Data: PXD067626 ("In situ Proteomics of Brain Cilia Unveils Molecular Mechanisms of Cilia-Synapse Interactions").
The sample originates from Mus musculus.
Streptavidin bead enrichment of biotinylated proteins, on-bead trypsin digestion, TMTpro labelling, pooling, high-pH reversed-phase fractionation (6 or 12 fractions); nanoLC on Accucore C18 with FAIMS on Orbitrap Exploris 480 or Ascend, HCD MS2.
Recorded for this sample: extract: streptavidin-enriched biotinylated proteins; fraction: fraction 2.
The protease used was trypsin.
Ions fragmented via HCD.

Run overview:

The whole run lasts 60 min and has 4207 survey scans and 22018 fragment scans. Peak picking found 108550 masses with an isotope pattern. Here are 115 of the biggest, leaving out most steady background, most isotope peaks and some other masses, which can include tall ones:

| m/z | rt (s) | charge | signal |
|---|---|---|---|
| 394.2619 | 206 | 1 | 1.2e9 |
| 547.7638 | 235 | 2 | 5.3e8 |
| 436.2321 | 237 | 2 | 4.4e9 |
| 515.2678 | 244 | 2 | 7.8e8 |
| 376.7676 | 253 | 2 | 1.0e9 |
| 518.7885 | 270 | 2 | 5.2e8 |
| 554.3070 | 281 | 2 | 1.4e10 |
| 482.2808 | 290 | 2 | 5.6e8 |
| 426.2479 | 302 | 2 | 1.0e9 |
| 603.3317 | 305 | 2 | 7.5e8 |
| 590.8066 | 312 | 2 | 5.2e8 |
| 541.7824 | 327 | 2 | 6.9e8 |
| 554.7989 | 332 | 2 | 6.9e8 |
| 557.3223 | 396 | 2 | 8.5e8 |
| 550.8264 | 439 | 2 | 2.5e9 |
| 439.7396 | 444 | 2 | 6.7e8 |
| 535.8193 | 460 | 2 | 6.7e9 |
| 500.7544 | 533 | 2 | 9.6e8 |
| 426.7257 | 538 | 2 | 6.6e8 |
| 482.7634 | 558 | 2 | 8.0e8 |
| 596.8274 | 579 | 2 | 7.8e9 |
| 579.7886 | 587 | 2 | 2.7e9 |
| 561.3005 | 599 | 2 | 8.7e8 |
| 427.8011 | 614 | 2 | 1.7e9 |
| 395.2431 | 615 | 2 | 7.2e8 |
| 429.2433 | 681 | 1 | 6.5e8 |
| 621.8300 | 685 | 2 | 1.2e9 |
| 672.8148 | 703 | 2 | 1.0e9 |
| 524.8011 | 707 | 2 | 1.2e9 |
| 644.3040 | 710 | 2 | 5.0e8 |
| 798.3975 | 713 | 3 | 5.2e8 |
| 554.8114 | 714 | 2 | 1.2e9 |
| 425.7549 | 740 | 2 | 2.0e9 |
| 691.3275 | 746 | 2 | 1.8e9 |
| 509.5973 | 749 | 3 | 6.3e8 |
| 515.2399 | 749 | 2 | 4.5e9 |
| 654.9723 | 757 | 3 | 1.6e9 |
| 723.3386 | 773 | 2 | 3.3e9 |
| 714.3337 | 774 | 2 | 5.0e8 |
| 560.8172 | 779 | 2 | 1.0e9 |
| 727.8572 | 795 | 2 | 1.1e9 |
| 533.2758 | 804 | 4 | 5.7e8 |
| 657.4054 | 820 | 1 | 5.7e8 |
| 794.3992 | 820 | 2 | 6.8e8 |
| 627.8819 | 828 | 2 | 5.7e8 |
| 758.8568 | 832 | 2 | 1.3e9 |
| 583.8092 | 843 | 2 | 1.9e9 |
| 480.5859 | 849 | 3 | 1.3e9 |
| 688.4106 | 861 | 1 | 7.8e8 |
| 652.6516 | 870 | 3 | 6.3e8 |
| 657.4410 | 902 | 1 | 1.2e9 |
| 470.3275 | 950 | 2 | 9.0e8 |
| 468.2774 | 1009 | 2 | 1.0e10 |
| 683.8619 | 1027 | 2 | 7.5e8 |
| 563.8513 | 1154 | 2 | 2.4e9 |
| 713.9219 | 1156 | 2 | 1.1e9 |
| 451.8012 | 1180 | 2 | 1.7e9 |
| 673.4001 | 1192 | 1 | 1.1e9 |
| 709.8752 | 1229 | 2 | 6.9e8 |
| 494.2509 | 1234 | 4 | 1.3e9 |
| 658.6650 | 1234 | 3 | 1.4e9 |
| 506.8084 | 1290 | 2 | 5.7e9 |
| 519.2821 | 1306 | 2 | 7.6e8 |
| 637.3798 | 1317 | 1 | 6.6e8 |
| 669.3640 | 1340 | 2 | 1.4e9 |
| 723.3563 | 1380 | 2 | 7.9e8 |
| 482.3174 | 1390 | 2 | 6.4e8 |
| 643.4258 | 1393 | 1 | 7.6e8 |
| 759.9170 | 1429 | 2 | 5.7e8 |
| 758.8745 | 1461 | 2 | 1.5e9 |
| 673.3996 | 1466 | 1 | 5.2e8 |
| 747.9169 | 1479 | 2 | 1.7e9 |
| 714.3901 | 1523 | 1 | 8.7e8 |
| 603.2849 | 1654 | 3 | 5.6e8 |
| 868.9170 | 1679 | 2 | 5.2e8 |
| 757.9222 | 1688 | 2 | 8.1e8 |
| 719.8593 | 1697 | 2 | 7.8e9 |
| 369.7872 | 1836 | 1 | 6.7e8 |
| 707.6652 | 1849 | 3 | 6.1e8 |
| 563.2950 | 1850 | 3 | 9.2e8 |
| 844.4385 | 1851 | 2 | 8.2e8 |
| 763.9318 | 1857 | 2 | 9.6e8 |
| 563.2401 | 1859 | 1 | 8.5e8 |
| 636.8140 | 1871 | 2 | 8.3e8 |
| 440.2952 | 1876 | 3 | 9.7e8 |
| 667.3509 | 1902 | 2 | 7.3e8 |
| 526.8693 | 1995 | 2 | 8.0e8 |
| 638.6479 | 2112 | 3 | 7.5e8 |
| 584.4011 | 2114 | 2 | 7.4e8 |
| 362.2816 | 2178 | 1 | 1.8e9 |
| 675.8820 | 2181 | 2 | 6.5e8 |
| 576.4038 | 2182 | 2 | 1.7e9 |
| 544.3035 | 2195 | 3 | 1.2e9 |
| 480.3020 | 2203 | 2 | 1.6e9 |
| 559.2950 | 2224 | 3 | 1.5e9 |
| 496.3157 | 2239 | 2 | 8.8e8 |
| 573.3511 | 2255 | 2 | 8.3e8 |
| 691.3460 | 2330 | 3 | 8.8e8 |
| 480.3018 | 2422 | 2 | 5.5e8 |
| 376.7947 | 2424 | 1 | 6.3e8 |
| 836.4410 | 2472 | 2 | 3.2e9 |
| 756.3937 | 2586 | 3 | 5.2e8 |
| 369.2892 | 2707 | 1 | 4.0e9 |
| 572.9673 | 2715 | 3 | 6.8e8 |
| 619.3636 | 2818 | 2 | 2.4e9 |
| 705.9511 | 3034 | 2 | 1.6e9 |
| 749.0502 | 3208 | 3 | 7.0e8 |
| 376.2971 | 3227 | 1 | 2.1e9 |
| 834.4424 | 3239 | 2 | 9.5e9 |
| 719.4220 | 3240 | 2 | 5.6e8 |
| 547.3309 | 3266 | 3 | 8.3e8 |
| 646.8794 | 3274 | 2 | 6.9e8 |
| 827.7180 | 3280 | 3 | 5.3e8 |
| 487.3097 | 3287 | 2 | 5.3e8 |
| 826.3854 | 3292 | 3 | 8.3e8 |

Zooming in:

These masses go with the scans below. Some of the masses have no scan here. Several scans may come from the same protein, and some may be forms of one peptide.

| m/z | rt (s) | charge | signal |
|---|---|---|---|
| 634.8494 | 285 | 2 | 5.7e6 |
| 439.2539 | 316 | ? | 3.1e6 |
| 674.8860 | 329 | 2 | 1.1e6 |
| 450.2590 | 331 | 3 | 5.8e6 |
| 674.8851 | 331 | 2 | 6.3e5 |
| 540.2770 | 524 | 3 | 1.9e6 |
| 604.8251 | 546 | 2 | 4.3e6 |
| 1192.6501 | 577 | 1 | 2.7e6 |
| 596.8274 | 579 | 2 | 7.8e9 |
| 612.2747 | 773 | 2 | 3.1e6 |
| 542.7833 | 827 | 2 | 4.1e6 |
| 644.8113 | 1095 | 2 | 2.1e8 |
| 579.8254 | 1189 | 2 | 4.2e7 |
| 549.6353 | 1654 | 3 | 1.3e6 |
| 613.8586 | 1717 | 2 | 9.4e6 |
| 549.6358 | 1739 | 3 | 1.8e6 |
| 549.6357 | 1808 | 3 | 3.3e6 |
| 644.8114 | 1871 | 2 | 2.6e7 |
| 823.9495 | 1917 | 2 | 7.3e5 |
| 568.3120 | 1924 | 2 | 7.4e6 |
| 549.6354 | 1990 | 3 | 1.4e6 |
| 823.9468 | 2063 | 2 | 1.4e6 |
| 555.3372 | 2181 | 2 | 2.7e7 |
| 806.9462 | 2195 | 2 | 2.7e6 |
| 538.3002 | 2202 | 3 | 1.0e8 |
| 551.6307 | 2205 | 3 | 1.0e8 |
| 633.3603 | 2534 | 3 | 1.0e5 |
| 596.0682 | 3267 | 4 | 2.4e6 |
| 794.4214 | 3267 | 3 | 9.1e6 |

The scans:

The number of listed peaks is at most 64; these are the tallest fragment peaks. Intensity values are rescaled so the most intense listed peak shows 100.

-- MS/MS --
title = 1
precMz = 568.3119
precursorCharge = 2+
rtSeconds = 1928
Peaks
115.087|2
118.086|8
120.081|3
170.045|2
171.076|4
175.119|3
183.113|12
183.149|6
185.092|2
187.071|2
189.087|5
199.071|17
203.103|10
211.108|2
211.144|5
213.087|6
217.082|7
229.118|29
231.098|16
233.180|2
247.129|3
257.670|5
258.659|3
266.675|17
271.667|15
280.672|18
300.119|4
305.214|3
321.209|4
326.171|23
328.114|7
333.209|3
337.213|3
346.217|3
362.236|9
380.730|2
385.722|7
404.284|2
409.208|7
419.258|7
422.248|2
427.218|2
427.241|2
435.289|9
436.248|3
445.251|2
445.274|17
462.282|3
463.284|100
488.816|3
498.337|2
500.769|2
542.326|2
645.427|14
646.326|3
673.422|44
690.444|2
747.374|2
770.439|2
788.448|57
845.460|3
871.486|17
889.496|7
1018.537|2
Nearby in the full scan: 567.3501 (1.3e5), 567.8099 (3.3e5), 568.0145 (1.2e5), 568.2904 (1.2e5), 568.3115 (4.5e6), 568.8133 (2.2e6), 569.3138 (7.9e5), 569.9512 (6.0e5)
Suggested sequence: [+304.2071]-GTPLDTEV, 99%
Source protein: Pyruvate carboxylase, mitochondrial (Pc, Q05920)
Peak annotations: 118.086 (y1), 183.149 (PL-CO internal), 189.087 (DT-CO internal), 199.071 (DT-H2O internal), 203.103 (TE-CO internal), 211.144 (PL internal), 213.087 (TE-H2O internal), 217.082 (DT internal), 229.118 (y2-H2O), 231.098 (TE internal), 247.129 (y2), 305.214 (intact tag), 326.171 (PLD internal), 362.236 (b1), 427.218 (TPLD internal), 435.289 (a2), 445.274 (b2-H2O), 463.284 (b2), 542.326 (b3-H2O), 645.427 (a4), 673.422 (b4), 770.439 (b5-H2O), 788.448 (b5), 871.486 (b6-H2O), 889.496 (b6), 1018.537 (b7)

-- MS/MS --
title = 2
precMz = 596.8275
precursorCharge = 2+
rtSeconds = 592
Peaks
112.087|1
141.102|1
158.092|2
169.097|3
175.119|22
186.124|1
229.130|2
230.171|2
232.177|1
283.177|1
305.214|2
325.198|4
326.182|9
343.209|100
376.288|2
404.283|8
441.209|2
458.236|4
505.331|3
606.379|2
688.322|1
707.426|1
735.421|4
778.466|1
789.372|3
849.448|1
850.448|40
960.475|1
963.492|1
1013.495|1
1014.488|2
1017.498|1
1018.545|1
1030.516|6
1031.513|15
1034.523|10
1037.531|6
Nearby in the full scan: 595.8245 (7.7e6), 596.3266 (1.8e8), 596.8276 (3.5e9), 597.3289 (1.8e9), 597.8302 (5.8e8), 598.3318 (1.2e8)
Suggested sequence: [+304.2071]-VTTEDPAR, 99%
Source protein: Pyruvate carboxylase, mitochondrial (Pc, Q05920)
Peak annotations: 112.087 (R-NH3 immonium), 141.102 (PA-CO internal), 158.092 (y1-NH3), 169.097 (PA internal), 175.119 (y1), 229.130 (y2-NH3), 305.214 (intact tag), 325.198 (y3-H2O), 326.182 (y3-NH3), 343.209 (y3), 376.288 (a1), 404.283 (b1), 441.209 (y4-NH3), 458.236 (y4), 505.331 (b2), 606.379 (b3), 688.322 (y6), 707.426 (a4), 735.421 (b4), 789.372 (y7), 850.448 (b5), 1018.545 (b7)

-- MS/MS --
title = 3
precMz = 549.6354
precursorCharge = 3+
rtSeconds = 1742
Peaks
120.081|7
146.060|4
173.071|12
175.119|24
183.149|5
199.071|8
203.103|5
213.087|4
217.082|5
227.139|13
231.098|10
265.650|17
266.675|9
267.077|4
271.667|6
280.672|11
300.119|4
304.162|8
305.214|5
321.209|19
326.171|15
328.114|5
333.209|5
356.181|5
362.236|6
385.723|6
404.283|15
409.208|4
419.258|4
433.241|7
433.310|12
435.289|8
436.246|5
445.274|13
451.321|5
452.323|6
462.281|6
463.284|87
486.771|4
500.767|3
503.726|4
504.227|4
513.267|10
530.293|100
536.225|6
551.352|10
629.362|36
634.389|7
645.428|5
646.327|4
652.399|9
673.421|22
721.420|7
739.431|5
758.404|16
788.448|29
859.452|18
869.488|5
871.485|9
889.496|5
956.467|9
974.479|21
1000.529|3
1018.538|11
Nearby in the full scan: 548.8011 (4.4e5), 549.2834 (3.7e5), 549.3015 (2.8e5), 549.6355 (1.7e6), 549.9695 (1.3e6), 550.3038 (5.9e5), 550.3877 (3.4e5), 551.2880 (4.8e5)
Against scan 1, this peptide measures about 511.28 Da heavier. Recurring here: scan 1's b1, b2, b4, b5, b6 and b7. Shifted by that mass: scan 1's y1 to 629.362 (y5 here), y2 to 758.404 (y6 here).
Suggested sequence: [+304.2071]-GTPLDTEVP[+15.9949]LER, 60% / another sequence or form, 40%
Source protein: Pyruvate carboxylase, mitochondrial (Pc, Q05920), if the peptide is right
Peak annotations: 175.119 (y1), 199.071 (DT-H2O internal), 203.103 (TE-CO internal), 213.087 (TE-H2O internal), 217.082 (DT internal), 227.139 (P[+15.9949]L internal), 231.098 (TE internal), 265.650 (y4^2), 304.162 (y2), 305.214 (intact tag), 326.171 (PLD internal), 356.181 (P[+15.9949]LE internal), 362.236 (b1), 435.289 (a2), 445.274 (b2-H2O), 463.284 (b2), 513.267 (y4-NH3), 530.293 (y4), 629.362 (y5), 645.428 (a4), 673.421 (b4), 758.404 (y6), 788.448 (b5), 859.452 (y7), 871.485 (b6-H2O), 889.496 (b6), 956.467 (y8-H2O), 974.479 (y8), 1000.529 (b7-H2O), 1018.538 (b7)

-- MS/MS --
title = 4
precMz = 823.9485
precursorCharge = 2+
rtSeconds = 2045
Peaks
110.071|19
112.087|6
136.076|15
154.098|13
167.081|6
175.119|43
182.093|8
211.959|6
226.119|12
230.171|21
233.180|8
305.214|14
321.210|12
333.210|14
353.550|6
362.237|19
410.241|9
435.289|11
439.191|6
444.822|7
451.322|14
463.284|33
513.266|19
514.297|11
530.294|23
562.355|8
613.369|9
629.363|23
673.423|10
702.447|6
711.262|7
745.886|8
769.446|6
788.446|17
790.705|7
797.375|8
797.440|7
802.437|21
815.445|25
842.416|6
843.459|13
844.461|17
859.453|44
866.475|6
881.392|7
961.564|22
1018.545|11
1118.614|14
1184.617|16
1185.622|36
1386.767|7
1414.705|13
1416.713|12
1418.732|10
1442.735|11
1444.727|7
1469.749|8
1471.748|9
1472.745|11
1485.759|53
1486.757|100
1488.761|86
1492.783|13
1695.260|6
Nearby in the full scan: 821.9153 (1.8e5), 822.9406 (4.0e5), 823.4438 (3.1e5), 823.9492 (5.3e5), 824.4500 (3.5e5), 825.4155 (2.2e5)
Compared with scan 1, the neutral mass is about 511.27 Da heavier. Recurring here: that scan's b1, b2, b4, b5 and b7. Moved by the same mass: that scan's y1 to 629.363 (y5 here).
Suggested sequence: [+304.2071]-GTPLDTEVP[+15.9949]LER, 70% / another sequence or form, 30%
Source protein: Pyruvate carboxylase, mitochondrial (Pc, Q05920), if the peptide is right
Peak annotations: 112.087 (R-NH3 immonium), 175.119 (y1), 305.214 (intact tag), 362.237 (b1), 435.289 (a2), 463.284 (b2), 513.266 (y4-NH3), 530.294 (y4), 629.363 (y5), 673.423 (b4), 788.446 (b5), 815.445 (p-NH3^2), 859.453 (y7), 1018.545 (b7), 1184.617 (y10)

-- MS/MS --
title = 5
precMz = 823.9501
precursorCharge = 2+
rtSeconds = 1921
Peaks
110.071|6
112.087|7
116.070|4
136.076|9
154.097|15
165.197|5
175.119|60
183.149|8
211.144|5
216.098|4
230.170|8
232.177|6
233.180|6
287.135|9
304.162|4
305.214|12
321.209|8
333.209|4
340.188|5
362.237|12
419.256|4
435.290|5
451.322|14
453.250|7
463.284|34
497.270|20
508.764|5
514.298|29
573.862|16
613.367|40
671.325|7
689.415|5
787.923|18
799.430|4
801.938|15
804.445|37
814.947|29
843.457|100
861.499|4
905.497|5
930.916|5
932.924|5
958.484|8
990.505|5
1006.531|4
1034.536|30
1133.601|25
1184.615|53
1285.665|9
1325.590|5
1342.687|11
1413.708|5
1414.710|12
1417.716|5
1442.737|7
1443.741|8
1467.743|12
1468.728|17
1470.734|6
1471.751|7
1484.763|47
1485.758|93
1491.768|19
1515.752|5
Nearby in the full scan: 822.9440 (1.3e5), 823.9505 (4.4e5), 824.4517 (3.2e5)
Suggested sequence: [+304.2071]-GTP[+15.9949]LDTEVPLER, 75% / another sequence or form, 25%
Source protein: Pyruvate carboxylase, mitochondrial (Pc, Q05920), if the peptide is right
Peak annotations: 112.087 (R-NH3 immonium), 175.119 (y1), 183.149 (PL-CO internal), 211.144 (PL internal), 287.135 (y2-NH3), 304.162 (y2), 305.214 (intact tag), 340.188 (PLE internal), 362.237 (b1), 435.290 (a2), 463.284 (b2), 497.270 (y4-NH3), 514.298 (y4), 613.367 (y5), 671.325 (P[+15.9949]LDTEV internal), 689.415 (b4), 804.445 (b5), 814.947 (p-H2O^2), 843.457 (y7), 905.497 (b6), 958.484 (y8), 1006.531 (a7), 1034.536 (b7), 1133.601 (b8), 1184.615 (y10), 1285.665 (y11)

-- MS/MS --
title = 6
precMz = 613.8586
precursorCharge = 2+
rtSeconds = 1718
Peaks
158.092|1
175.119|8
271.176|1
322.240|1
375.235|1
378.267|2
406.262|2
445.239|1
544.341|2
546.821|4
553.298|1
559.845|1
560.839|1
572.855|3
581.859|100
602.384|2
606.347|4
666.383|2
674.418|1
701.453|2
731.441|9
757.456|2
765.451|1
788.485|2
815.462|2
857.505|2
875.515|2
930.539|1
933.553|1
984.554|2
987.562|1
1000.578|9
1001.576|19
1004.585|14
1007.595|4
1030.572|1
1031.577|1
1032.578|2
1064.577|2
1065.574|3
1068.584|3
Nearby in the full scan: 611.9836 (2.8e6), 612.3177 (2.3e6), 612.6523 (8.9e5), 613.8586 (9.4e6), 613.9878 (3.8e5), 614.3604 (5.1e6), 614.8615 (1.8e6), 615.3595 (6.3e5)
Suggested sequence: [+304.2071]-TM[+15.9949]LVSSLR, 90%
Source protein: Pyruvate carboxylase, mitochondrial (Pc, Q05920)
Peak annotations: 158.092 (y1-NH3), 175.119 (y1), 271.176 (y2-NH3), 375.235 (y3), 378.267 (a1), 406.262 (b1), 445.239 (y4-NH3), 553.298 (b2), 581.859 (p-CH4SO^2), 602.384 (b3-CH4SO), 666.383 (b3), 674.418 (y6), 701.453 (b4-CH4SO), 757.456 (y7-CH4SO), 765.451 (b4), 788.485 (b5-CH4SO), 875.515 (b6-CH4SO)

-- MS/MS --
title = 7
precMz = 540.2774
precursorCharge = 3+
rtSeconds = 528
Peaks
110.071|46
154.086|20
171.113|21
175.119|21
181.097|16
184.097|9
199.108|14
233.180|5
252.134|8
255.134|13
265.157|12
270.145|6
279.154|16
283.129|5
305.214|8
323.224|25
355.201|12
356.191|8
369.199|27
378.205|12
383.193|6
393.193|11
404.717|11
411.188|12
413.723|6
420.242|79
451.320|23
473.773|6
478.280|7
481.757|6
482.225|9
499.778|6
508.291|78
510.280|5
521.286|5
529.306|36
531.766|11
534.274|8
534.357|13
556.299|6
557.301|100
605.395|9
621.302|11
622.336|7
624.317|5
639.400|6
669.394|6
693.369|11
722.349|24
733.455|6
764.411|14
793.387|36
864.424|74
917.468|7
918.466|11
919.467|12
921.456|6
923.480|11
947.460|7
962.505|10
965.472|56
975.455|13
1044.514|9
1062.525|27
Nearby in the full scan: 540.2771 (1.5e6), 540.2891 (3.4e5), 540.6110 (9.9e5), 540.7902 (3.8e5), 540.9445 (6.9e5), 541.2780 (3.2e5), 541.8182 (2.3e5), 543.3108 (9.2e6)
Suggested sequence: [+304.2071]-DHPTAATK[+100.0160]MSR, 90%
Source protein: Pyruvate carboxylase, mitochondrial (Pc, Q05920)
Peak annotations: 110.071 (H immonium), 171.113 (PT-CO internal), 175.119 (y1), 181.097 (PT-H2O internal), 199.108 (PT internal), 270.145 (b2-H2O^2), 279.154 (b2^2), 305.214 (intact tag), 369.199 (b4-H2O^2), 378.205 (b4^2), 393.193 (y3), 404.717 (b5-H2O^2), 413.723 (b5^2), 420.242 (b1), 529.306 (a2), 531.766 (y9^2), 534.274 (p-H2O^3), 557.301 (b2), 621.302 (y4), 722.349 (y5), 793.387 (y6), 864.424 (y7), 947.460 (y8-H2O), 965.472 (y8), 1044.514 (y9-H2O), 1062.525 (y9)

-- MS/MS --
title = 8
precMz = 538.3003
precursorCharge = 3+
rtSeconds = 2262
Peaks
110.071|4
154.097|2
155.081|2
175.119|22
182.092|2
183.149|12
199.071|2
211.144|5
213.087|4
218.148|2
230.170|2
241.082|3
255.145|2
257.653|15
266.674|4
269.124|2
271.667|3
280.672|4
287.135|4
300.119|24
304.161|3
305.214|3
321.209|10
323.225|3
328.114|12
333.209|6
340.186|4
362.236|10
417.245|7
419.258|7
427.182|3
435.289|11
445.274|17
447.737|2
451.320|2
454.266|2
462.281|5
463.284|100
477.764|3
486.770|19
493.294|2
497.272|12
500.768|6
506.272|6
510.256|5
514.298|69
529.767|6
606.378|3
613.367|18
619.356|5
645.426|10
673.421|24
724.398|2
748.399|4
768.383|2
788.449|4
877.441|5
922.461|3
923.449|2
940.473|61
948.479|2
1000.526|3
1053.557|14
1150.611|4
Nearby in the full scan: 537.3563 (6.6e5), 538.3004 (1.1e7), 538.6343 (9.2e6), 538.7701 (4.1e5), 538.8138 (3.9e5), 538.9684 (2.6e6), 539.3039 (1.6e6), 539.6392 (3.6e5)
Suggested sequence: [+304.2071]-GTPLDT[-18.0106]EVPLER, 45% / [+304.2071]-GTPLDTE[-18.0106]VPLER, 45% / another sequence or form, 10%
Source protein: Pyruvate carboxylase, mitochondrial (Pc, Q05920)
Peak annotations (first sequence): 175.119 (y1), 183.149 (PL-CO internal), 199.071 (DT[-18.0106] internal), 211.144 (PL internal), 213.087 (T[-18.0106]E internal), 257.653 (y4^2), 287.135 (y2-NH3), 304.161 (y2), 305.214 (intact tag), 328.114 (DT[-18.0106]E internal), 340.186 (PLE internal), 362.236 (b1), 417.245 (y3), 427.182 (DT[-18.0106]EV internal), 435.289 (a2), 445.274 (b2-H2O), 463.284 (b2), 497.272 (y4-NH3), 514.298 (y4), 613.367 (y5), 645.426 (a4), 673.421 (b4), 724.398 (y6-H2O), 788.449 (b5), 922.461 (y8-H2O), 923.449 (y8-NH3), 940.473 (y8), 1000.526 (b7), 1053.557 (y9), 1150.611 (y10)

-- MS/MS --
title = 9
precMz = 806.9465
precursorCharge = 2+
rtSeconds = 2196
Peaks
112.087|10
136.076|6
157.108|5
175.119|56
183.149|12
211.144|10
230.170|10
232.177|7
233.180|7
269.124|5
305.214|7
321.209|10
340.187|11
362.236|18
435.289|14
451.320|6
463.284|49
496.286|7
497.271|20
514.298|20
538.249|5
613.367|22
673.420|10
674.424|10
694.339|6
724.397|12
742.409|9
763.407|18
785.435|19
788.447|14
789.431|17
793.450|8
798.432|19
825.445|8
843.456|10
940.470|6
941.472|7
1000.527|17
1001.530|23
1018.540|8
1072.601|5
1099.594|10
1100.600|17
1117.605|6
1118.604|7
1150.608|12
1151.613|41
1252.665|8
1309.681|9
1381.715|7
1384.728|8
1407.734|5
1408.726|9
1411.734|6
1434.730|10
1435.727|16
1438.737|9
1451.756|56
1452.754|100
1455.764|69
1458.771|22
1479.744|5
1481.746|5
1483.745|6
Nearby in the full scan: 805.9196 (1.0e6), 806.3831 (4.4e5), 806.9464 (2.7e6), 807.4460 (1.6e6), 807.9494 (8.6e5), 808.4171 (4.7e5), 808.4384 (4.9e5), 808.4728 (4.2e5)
Against scan 1, this peptide measures about 477.27 Da heavier. Shared peaks include scan 1's b1, b2, b4 and b5.
Suggested sequence: [+304.2071]-GTPLDT[-18.0106]EVPLER, 75% / [+304.2071]-GTPLDTE[-18.0106]VPLER, 10%
Source protein: Pyruvate carboxylase, mitochondrial (Pc, Q05920)
Peak annotations (first sequence): 112.087 (R-NH3 immonium), 157.108 (y1-H2O), 175.119 (y1), 305.214 (intact tag), 340.187 (PLE internal), 362.236 (b1), 435.289 (a2), 463.284 (b2), 496.286 (y4-H2O), 497.271 (y4-NH3), 514.298 (y4), 538.249 (PLDT[-18.0106]E internal), 613.367 (y5), 673.420 (b4), 724.397 (y6-H2O), 742.409 (y6), 788.447 (b5), 798.432 (p-NH3^2), 825.445 (y7), 940.470 (y8), 1000.527 (b7), 1099.594 (b8), 1150.608 (y10)

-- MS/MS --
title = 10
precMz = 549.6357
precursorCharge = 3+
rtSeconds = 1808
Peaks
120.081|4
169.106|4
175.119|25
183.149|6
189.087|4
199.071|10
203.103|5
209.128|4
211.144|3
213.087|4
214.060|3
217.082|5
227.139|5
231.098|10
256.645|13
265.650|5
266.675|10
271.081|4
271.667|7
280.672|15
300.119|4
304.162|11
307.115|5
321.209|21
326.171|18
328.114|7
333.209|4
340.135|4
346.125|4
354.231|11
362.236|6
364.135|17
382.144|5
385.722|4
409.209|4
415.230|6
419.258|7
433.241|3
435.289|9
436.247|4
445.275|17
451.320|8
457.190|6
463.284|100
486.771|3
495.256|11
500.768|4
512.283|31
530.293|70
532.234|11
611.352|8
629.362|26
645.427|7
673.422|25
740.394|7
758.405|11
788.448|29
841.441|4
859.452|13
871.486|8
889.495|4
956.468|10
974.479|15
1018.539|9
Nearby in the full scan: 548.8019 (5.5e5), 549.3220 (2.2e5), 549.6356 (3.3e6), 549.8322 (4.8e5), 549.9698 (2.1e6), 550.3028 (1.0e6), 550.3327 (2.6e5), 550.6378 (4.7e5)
Against scan 1, the neutral mass is about 511.28 Da heavier. Shared peaks include scan 1's b1, b2, b4, b5, b6 and b7. Moved by the same mass: that scan's y1 to 629.362 (y5 here), y2 to 758.405 (y6 here).
Suggested sequence: [+304.2071]-GTPLDTEVP[+15.9949]LER, 60% / another sequence or form, 40%
Source protein: Pyruvate carboxylase, mitochondrial (Pc, Q05920), if the peptide is right
Peak annotations: 175.119 (y1), 183.149 (PL-CO internal), 189.087 (DT-CO internal), 199.071 (DT-H2O internal), 203.103 (TE-CO internal), 209.128 (y3^2), 211.144 (PL internal), 213.087 (TE-H2O internal), 217.082 (DT internal), 227.139 (P[+15.9949]L internal), 231.098 (TE internal), 256.645 (y4-H2O^2), 265.650 (y4^2), 304.162 (y2), 326.171 (PLD internal), 328.114 (DTE-H2O internal), 346.125 (DTE internal), 362.236 (b1), 435.289 (a2), 445.275 (b2-H2O), 463.284 (b2), 512.283 (y4-H2O), 530.293 (y4), 611.352 (y5-H2O), 629.362 (y5), 645.427 (a4), 673.422 (b4), 740.394 (y6-H2O), 758.405 (y6), 788.448 (b5), 841.441 (y7-H2O), 859.452 (y7), 871.486 (b6-H2O), 889.495 (b6), 956.468 (y8-H2O), 974.479 (y8), 1018.539 (b7)

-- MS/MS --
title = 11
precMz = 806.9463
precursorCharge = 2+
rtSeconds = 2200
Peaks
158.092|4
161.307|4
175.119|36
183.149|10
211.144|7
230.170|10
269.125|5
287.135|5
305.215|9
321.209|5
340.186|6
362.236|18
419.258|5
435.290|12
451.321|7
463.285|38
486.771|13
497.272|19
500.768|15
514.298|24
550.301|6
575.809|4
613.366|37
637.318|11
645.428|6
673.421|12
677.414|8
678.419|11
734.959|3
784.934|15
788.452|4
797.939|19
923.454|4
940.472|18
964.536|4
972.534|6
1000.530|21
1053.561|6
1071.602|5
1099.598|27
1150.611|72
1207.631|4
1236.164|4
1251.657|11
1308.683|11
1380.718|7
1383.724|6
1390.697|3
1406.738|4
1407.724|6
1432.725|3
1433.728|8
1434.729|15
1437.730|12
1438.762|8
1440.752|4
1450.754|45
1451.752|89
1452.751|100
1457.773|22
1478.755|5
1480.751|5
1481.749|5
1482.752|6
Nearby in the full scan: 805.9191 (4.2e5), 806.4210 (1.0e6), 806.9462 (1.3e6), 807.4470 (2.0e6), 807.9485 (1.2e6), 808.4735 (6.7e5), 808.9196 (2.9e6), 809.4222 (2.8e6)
Compared with scan 1, this peptide measures about 477.27 Da heavier. Shared peaks include that scan's b1, b2, b4 and b5.
Suggested sequence: [+304.2071]-GTPLDT[-18.0106]EVPLER, 55% / [+304.2071]-GTPLDTE[-18.0106]VPLER, 30% / another sequence or form, 15%
Source protein: Pyruvate carboxylase, mitochondrial (Pc, Q05920)
Peak annotations (first sequence): 158.092 (y1-NH3), 175.119 (y1), 183.149 (PL-CO internal), 211.144 (PL internal), 287.135 (y2-NH3), 305.215 (intact tag), 340.186 (PLE internal), 362.236 (b1), 435.290 (a2), 463.285 (b2), 497.272 (y4-NH3), 514.298 (y4), 575.809 (y10^2), 613.366 (y5), 637.318 (PLDT[-18.0106]EV internal), 645.428 (a4), 673.421 (b4), 788.452 (b5), 797.939 (p-H2O^2), 923.454 (y8-NH3), 940.472 (y8), 972.534 (a7), 1000.530 (b7), 1053.561 (y9), 1071.602 (a8), 1099.598 (b8), 1150.611 (y10), 1251.657 (y11), 1438.762 (b11)

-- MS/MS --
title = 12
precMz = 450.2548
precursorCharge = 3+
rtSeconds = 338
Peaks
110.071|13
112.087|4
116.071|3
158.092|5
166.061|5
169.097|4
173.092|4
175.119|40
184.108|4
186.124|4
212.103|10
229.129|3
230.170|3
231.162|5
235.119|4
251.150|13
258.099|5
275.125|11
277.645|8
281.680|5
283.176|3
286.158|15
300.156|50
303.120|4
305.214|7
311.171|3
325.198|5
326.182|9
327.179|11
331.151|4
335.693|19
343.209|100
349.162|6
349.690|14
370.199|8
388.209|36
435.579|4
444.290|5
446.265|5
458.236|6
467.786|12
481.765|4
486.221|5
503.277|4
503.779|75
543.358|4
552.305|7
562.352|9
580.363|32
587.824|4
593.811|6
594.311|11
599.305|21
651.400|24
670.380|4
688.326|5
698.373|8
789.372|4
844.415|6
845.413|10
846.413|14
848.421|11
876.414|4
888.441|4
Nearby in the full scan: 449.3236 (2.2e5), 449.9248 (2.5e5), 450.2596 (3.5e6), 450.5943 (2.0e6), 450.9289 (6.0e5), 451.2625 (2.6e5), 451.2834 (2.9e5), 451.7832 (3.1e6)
Compared with scan 2, this peptide measures about 156.10 Da heavier. The peaks in common include that scan's y1, y3, y4, y6 and y7.
Suggested sequence: [+304.2071]-RVTTEDPAR, 99%
Source protein: Pyruvate carboxylase, mitochondrial (Pc, Q05920)
Peak annotations: 112.087 (R-NH3 immonium), 158.092 (y1-NH3), 175.119 (y1), 229.129 (y2-NH3), 231.162 (b1^2), 305.214 (intact tag), 325.198 (y3-H2O), 326.182 (y3-NH3), 343.209 (y3), 446.265 (b5^2), 458.236 (y4), 503.779 (b6^2), 543.358 (b2-NH3), 552.305 (b7^2), 587.824 (b8^2), 688.326 (y6), 789.372 (y7), 888.441 (y8)

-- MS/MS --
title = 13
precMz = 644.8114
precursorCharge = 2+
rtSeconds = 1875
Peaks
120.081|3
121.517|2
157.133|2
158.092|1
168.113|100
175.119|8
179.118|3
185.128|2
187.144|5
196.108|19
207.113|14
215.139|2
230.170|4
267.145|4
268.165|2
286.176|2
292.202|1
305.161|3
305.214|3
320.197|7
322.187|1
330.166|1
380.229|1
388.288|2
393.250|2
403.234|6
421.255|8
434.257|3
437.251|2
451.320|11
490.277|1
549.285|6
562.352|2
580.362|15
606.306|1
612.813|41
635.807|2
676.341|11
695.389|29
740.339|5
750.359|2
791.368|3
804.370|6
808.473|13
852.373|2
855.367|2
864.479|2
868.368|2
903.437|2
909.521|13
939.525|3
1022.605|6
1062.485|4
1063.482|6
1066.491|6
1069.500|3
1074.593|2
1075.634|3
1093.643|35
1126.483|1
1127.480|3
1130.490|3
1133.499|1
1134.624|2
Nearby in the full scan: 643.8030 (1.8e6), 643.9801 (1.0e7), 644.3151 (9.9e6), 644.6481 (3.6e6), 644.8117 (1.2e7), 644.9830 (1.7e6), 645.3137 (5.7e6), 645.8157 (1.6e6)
Suggested sequence: [+304.2071]-EN[+0.9840]GM[+15.9949]DVFR, 85% / another sequence or form, 15%
Source protein: Pyruvate carboxylase, mitochondrial (Pc, Q05920)
Peak annotations: 120.081 (F immonium), 158.092 (y1-NH3), 175.119 (y1), 305.161 (y2-NH3), 305.214 (intact tag), 322.187 (y2), 421.255 (y3), 434.257 (b1), 549.285 (b2), 606.306 (b3), 612.813 (p-CH4SO^2), 635.807 (p-H2O^2), 676.341 (y6-CH4SO), 740.339 (y6), 791.368 (y7-CH4SO), 804.370 (b5-CH4SO), 855.367 (y7), 868.368 (b5), 903.437 (b6-CH4SO)

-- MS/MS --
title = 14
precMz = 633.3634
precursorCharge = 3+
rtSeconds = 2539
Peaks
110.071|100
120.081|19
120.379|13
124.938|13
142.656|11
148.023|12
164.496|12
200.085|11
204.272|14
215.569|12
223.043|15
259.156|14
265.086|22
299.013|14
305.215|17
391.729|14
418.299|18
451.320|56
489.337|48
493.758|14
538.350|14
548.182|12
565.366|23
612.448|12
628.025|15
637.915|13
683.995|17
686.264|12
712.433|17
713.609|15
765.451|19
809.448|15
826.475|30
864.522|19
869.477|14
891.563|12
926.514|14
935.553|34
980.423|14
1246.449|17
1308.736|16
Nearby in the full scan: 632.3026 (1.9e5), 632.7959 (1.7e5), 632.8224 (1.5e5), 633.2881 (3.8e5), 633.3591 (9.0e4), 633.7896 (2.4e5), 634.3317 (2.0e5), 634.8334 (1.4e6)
Suggested sequence: [+304.2071]-IAP[+15.9949]YVAHNFNK[+304.2071], 75% / another sequence or form, 25%
Source protein: Pyruvate carboxylase, mitochondrial (Pc, Q05920), if the peptide is right
Peak annotations: 110.071 (H immonium), 120.081 (F immonium), 305.215 (intact tag), 418.299 (b1), 451.320 (y1), 489.337 (b2), 565.366 (y2), 712.433 (y3), 765.451 (b4), 809.448 (y4-NH3), 826.475 (y4), 864.522 (b5), 935.553 (b6)

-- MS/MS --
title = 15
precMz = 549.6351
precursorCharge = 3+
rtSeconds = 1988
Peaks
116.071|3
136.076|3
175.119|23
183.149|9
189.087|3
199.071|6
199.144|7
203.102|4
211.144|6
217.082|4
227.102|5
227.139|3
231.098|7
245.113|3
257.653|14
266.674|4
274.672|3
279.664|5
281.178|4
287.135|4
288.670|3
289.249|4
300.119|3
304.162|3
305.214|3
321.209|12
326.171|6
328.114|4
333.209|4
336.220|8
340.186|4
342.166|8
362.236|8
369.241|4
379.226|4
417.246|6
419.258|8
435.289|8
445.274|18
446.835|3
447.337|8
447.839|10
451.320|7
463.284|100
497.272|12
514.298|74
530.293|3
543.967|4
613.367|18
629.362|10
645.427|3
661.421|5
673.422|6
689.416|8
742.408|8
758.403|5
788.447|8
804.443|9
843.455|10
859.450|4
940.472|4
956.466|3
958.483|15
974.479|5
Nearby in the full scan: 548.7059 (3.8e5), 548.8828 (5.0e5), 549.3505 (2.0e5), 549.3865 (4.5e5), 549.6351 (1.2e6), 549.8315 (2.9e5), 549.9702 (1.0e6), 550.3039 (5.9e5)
Suggested sequence: [+304.2071]-GTP[+15.9949]LDTEVPLER, 75% / another sequence or form, 25%
Source protein: Pyruvate carboxylase, mitochondrial (Pc, Q05920), if the peptide is right
Peak annotations: 175.119 (y1), 183.149 (PL-CO internal), 189.087 (DT-CO internal), 199.071 (DT-H2O internal), 199.144 (P[+15.9949]L-CO internal), 203.102 (TE-CO internal), 211.144 (PL internal), 217.082 (DT internal), 227.139 (P[+15.9949]L internal), 231.098 (TE internal), 257.653 (y4^2), 287.135 (y2-NH3), 304.162 (y2), 305.214 (intact tag), 326.171 (EVP internal), 340.186 (PLE internal), 342.166 (P[+15.9949]LD internal), 362.236 (b1), 417.246 (y3), 435.289 (a2), 445.274 (b2-H2O), 463.284 (b2), 497.272 (y4-NH3), 514.298 (y4), 613.367 (y5), 661.421 (a4), 689.416 (b4), 742.408 (y6), 804.443 (b5), 843.455 (y7), 940.472 (y8-H2O), 958.483 (y8)

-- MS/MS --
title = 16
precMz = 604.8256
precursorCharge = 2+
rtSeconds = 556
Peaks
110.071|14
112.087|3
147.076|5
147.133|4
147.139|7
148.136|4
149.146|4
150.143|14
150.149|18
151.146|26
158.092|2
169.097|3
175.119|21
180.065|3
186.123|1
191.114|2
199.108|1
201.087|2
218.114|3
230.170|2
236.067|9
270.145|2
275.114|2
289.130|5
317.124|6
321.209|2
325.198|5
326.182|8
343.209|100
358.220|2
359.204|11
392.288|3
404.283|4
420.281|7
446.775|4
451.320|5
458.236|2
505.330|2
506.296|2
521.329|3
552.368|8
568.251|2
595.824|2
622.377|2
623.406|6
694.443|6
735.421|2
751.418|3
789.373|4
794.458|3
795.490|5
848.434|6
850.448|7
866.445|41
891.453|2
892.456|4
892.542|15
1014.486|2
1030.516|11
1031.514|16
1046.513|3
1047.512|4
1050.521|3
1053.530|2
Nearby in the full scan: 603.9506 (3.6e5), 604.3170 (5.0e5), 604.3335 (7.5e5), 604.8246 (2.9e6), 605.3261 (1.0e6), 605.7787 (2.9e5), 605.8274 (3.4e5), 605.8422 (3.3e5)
Suggested sequence: none found

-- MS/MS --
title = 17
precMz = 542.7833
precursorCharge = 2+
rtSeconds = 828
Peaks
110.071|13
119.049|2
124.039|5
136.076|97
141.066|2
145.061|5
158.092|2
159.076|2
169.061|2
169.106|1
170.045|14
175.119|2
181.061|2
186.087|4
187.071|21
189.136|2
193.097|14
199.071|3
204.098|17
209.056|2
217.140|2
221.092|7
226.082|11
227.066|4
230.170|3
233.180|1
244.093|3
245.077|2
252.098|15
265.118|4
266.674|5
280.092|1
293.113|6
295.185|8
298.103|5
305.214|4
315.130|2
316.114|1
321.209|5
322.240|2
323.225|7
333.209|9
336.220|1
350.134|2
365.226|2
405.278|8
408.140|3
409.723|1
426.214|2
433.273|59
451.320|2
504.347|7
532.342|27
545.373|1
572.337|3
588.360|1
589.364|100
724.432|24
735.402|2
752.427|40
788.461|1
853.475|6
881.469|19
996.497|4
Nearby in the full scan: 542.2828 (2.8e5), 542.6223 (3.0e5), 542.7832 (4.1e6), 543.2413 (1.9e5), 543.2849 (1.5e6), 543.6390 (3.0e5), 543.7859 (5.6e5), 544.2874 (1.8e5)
Suggested sequence: [+304.2071]-QVGYENA, 95%
Source protein: Pyruvate carboxylase, mitochondrial (Pc, Q05920)
Peak annotations: 136.076 (Y immonium), 186.087 (y2-H2O), 187.071 (y2-NH3), 193.097 (GY-CO internal), 204.098 (y2), 221.092 (GY internal), 226.082 (EN-H2O internal), 244.093 (EN internal), 265.118 (YE-CO internal), 293.113 (YE internal), 305.214 (intact tag), 315.130 (y3-H2O), 316.114 (y3-NH3), 350.134 (GYE internal), 405.278 (a1), 433.273 (b1), 504.347 (a2), 532.342 (b2), 572.337 (b3-NH3), 589.364 (b3), 724.432 (a4), 735.402 (b4-NH3), 752.427 (b4), 853.475 (a5), 881.469 (b5)

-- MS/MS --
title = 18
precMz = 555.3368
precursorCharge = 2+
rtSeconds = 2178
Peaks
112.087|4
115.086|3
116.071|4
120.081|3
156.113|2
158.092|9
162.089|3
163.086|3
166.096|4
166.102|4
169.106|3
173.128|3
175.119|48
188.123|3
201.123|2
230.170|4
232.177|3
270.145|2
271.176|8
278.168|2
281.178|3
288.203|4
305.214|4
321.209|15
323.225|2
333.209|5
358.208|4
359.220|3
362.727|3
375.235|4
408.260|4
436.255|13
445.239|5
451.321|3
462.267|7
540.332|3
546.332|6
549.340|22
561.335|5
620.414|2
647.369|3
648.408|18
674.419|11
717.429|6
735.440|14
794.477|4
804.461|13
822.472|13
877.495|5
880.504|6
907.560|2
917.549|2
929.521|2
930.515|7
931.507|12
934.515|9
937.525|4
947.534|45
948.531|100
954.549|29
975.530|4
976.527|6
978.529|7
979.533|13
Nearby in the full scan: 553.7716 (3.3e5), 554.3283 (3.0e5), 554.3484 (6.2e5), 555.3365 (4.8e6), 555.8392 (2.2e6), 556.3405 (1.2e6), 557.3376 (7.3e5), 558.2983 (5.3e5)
Compared with scan 6, the neutral mass is about 117.04 Da lighter. The peaks in common include scan 6's y1, y3 and y6. Moved by the same mass: scan 6's b2 to 436.255 (b1 here), b3 to 549.340 (b2 here), b4 to 648.408 (b3 here).
Suggested sequence: [+304.2071]-MLVSSLR, 99%
Source protein: Pyruvate carboxylase, mitochondrial (Pc, Q05920)
Peak annotations: 112.087 (R-NH3 immonium), 158.092 (y1-NH3), 175.119 (y1), 271.176 (y2-NH3), 288.203 (y2), 305.214 (intact tag), 358.208 (y3-NH3), 375.235 (y3), 408.260 (a1), 436.255 (b1), 445.239 (y4-NH3), 462.267 (y4), 546.332 (p-H2O^2), 549.340 (b2), 561.335 (y5), 620.414 (a3), 648.408 (b3), 674.419 (y6), 717.429 (b4-H2O), 735.440 (b4), 794.477 (a5), 804.461 (b5-H2O), 822.472 (b5), 917.549 (b6-H2O)

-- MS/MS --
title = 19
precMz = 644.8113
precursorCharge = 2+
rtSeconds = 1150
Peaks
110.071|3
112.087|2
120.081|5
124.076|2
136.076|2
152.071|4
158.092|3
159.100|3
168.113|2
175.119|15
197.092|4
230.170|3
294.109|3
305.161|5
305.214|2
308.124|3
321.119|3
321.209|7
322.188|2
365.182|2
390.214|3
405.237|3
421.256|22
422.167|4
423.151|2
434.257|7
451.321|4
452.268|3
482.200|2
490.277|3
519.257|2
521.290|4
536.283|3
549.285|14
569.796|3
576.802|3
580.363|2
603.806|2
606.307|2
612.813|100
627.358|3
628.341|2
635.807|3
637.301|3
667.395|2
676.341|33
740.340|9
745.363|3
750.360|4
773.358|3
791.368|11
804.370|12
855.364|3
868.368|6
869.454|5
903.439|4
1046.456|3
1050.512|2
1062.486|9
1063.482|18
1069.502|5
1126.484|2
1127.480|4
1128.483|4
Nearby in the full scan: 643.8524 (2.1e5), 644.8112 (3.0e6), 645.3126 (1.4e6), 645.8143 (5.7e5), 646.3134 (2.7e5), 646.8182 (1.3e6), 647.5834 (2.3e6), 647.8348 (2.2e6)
The same precursor as scan 13, but 12 min earlier. The peaks in common include scan 13's b2, b3, b5, y1, y2, y3, y6 and y7.
Suggested sequence: [+304.2071]-EN[+0.9840]GM[+15.9949]DVFR, 99%
Source protein: Pyruvate carboxylase, mitochondrial (Pc, Q05920)
Peak annotations: 112.087 (R-NH3 immonium), 120.081 (F immonium), 158.092 (y1-NH3), 175.119 (y1), 305.161 (y2-NH3), 305.214 (intact tag), 322.188 (y2), 421.256 (y3), 434.257 (b1), 519.257 (y4-NH3), 521.290 (a2), 536.283 (y4), 549.285 (b2), 606.307 (b3), 612.813 (p-CH4SO^2), 635.807 (p-H2O^2), 676.341 (y6-CH4SO), 740.340 (y6), 791.368 (y7-CH4SO), 804.370 (b5-CH4SO), 855.364 (y7), 868.368 (b5), 903.439 (b6-CH4SO), 1050.512 (b7-CH4SO)

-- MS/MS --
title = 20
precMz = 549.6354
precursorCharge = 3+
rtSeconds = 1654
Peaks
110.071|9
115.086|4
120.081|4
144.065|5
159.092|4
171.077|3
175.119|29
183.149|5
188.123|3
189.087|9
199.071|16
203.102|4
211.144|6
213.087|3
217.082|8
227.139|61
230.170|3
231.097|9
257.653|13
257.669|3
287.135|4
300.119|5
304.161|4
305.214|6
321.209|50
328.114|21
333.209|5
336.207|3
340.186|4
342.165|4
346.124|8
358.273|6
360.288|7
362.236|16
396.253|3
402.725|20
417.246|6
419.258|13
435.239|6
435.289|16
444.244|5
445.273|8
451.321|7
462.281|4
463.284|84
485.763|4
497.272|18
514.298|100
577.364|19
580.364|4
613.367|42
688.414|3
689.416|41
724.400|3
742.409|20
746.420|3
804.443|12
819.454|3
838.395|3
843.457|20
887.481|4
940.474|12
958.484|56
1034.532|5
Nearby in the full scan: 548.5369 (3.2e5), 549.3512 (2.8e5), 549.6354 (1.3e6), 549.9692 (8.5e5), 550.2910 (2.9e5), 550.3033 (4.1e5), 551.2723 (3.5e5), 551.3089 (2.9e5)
Suggested sequence: [+304.2071]-GTP[+15.9949]LDTEVPLER, 75% / another sequence or form, 25%
Source protein: Pyruvate carboxylase, mitochondrial (Pc, Q05920), if the peptide is right
Peak annotations: 175.119 (y1), 183.149 (PL-CO internal), 189.087 (DT-CO internal), 199.071 (DT-H2O internal), 203.102 (TE-CO internal), 211.144 (PL internal), 213.087 (TE-H2O internal), 217.082 (DT internal), 227.139 (P[+15.9949]L internal), 231.097 (TE internal), 257.653 (y4^2), 287.135 (y2-NH3), 304.161 (y2), 305.214 (intact tag), 328.114 (DTE-H2O internal), 340.186 (PLE internal), 342.165 (P[+15.9949]LD internal), 346.124 (DTE internal), 362.236 (b1), 417.246 (y3), 435.289 (a2), 445.273 (b2-H2O), 463.284 (b2), 497.272 (y4-NH3), 514.298 (y4), 613.367 (y5), 689.416 (b4), 724.400 (y6-H2O), 742.409 (y6), 804.443 (b5), 843.457 (y7), 887.481 (b6-H2O), 940.474 (y8-H2O), 958.484 (y8), 1034.532 (b7)

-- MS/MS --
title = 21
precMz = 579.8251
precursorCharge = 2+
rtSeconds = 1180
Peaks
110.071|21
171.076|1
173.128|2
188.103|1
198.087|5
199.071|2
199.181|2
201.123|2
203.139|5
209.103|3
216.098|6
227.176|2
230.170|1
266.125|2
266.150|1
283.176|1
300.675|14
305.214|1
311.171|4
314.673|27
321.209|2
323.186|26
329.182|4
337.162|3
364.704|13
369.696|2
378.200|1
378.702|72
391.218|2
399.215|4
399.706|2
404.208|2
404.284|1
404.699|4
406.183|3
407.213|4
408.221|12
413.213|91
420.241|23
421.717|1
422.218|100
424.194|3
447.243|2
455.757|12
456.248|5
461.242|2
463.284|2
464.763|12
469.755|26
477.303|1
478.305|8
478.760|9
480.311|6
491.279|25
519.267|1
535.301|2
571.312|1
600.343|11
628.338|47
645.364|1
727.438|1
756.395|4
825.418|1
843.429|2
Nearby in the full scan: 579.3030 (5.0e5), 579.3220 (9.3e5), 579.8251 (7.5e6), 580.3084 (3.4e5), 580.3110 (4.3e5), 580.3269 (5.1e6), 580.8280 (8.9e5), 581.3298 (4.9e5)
Suggested sequence: [+304.2071]-DAHQSLLA, 99%
Source protein: Pyruvate carboxylase, mitochondrial (Pc, Q05920)
Peak annotations: 110.071 (H immonium), 173.128 (SL-CO internal), 188.103 (QS-CO internal), 198.087 (QS-H2O internal), 199.181 (LL-CO internal), 201.123 (SL internal), 203.139 (y2), 209.103 (AH internal), 216.098 (QS internal), 227.176 (LL internal), 266.125 (HQ internal), 305.214 (intact tag), 311.171 (QSL-H2O internal), 329.182 (QSL internal), 337.162 (AHQ internal), 369.696 (b4-H2O^2), 378.702 (b4^2), 413.213 (b5-H2O^2), 420.241 (b1), 422.218 (b5^2), 424.194 (AHQS internal), 463.284 (a2), 469.755 (b6-H2O^2), 478.760 (b6^2), 491.279 (b2), 535.301 (b7^2), 571.312 (p-NH3^2), 600.343 (a3), 628.338 (b3), 756.395 (b4), 825.418 (b5-H2O), 843.429 (b5)

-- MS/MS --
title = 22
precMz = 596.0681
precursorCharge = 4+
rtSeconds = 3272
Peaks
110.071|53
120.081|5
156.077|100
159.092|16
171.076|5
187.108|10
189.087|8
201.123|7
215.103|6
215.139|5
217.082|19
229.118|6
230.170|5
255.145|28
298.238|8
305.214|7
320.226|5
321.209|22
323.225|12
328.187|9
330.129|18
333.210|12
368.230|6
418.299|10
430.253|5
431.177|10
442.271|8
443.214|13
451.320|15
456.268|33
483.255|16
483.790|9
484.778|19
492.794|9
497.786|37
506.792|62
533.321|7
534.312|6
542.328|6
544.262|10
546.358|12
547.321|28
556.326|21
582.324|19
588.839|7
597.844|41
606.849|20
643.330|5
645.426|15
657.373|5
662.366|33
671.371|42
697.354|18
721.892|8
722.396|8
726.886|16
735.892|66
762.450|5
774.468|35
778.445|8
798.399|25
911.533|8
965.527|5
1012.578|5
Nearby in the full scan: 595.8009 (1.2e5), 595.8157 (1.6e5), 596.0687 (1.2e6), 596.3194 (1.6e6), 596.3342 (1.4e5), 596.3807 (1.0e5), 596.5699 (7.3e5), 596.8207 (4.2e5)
Suggested sequence: [+304.2071]-LQVEHTVTEEITDVDLVH, 99%
Source protein: Pyruvate carboxylase, mitochondrial (Pc, Q05920)
Peak annotations: 110.071 (H immonium), 156.077 (y1), 187.108 (DV-CO internal), 189.087 (TD-CO internal), 201.123 (TV internal), 215.103 (DV internal), 215.139 (IT internal), 217.082 (TD internal), 229.118 (VE internal), 255.145 (y2), 305.214 (intact tag), 328.187 (VDL internal), 330.129 (DVD internal), 368.230 (y3), 418.299 (b1), 431.177 (TDVD internal), 443.214 (DVDL internal), 456.268 (b5^2), 483.255 (y4), 497.786 (b6-H2O^2), 506.792 (b6^2), 546.358 (b2), 547.321 (b7-H2O^2), 556.326 (b7^2), 582.324 (y5), 597.844 (b8-H2O^2), 606.849 (b8^2), 645.426 (b3), 662.366 (b9-H2O^2), 671.371 (b9^2), 697.354 (y6), 726.886 (b10-H2O^2), 735.892 (b10^2), 774.468 (b4), 798.399 (y7), 911.533 (b5), 1012.578 (b6)

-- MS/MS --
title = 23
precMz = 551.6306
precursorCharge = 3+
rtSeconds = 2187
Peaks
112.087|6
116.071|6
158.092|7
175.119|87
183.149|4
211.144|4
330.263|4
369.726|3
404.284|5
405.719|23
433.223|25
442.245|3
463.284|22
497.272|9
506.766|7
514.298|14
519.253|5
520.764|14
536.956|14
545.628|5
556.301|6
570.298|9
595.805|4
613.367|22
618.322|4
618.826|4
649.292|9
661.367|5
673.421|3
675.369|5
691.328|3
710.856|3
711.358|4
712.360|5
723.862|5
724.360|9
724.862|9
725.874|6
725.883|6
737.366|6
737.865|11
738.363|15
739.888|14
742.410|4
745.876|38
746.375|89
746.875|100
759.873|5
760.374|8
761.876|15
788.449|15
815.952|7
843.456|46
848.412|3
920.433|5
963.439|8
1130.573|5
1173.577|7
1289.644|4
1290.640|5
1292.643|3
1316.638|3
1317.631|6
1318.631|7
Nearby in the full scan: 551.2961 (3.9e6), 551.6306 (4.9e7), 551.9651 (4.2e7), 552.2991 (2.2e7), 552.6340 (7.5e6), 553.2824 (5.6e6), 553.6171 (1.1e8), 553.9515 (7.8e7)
Suggested sequence: [+304.2071]-GTPLDTEVPLER with a sodium ion in place of a proton (+21.982 Da); the site is not settled, 90%
Source protein: Pyruvate carboxylase, mitochondrial (Pc, Q05920)
Peak annotations: 112.087 (R-NH3 immonium), 158.092 (y1-NH3), 175.119 (y1), 463.284 (b2), 497.272 (y4-NH3), 514.298 (y4), 545.628 (p-H2O^3), 595.805 (y10^2), 613.367 (y5), 673.421 (b4), 742.410 (y6), 843.456 (y7), 963.439 (y8-NH3), 1173.577 (y10-NH3)

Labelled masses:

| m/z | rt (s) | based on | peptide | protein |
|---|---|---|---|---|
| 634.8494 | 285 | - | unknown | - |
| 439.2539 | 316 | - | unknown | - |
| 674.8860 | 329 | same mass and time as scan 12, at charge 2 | [+304.2071]-RVTTEDPAR | Pc |
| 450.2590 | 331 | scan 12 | [+304.2071]-RVTTEDPAR | Pc |
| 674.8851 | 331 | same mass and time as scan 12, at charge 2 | [+304.2071]-RVTTEDPAR | Pc |
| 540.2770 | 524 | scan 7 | [+304.2071]-DHPTAATK[+100.0160]MSR | Pc |
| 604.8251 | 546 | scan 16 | unknown | - |
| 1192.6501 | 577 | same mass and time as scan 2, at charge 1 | [+304.2071]-VTTEDPAR | Pc |
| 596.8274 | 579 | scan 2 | [+304.2071]-VTTEDPAR | Pc |
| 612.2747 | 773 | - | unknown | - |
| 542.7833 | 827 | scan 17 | [+304.2071]-QVGYENA | Pc |
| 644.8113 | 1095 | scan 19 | [+304.2071]-EN[+0.9840]GM[+15.9949]DVFR | Pc |
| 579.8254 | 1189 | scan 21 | [+304.2071]-DAHQSLLA | Pc |
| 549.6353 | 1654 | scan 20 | [+304.2071]-GTP[+15.9949]LDTEVPLER (uncertain) | Pc, if the peptide is right |
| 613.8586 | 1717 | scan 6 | [+304.2071]-TM[+15.9949]LVSSLR | Pc |
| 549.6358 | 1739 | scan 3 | [+304.2071]-GTPLDTEVP[+15.9949]LER (uncertain) | Pc, if the peptide is right |
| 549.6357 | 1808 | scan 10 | [+304.2071]-GTPLDTEVP[+15.9949]LER (uncertain) | Pc, if the peptide is right |
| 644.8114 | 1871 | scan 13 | [+304.2071]-EN[+0.9840]GM[+15.9949]DVFR | Pc |
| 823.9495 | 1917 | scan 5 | [+304.2071]-GTP[+15.9949]LDTEVPLER (uncertain) | Pc, if the peptide is right |
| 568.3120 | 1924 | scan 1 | [+304.2071]-GTPLDTEV | Pc |
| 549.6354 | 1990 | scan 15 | [+304.2071]-GTP[+15.9949]LDTEVPLER (uncertain) | Pc, if the peptide is right |
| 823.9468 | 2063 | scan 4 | [+304.2071]-GTPLDTEVP[+15.9949]LER (uncertain) | Pc, if the peptide is right |
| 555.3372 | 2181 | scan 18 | [+304.2071]-MLVSSLR | Pc |
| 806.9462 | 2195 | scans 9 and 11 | [+304.2071]-GTPLDT[-18.0106]EVPLER (site uncertain) | Pc |
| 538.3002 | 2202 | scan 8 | [+304.2071]-GTPLDT[-18.0106]EVPLER (site uncertain) | Pc |
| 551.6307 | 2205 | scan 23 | [+304.2071]-GTPLDTEVPLER, carrying a sodium ion in place of a proton (+21.982 Da) at an undetermined site | Pc |
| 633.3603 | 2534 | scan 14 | [+304.2071]-IAP[+15.9949]YVAHNFNK[+304.2071] (uncertain) | Pc, if the peptide is right |
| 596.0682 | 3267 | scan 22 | [+304.2071]-LQVEHTVTEEITDVDLVH | Pc |
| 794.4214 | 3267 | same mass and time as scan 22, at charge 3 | [+304.2071]-LQVEHTVTEEITDVDLVH | Pc |

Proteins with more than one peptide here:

- Scans 1, 2, 6, 7, 8, 9, 11, 12, 13, 17, 18, 19, 21, 22 and 23: 11 peptides of Pyruvate carboxylase, mitochondrial (Pc, Q05920). These scans cover residues 301-307, 329-346, 377-385, 435-445, 572-579, 668-675, 753-760 and 819-830 of its 1178 residues. Scans 3, 4, 5, 10, 14, 15 and 20 may belong here too.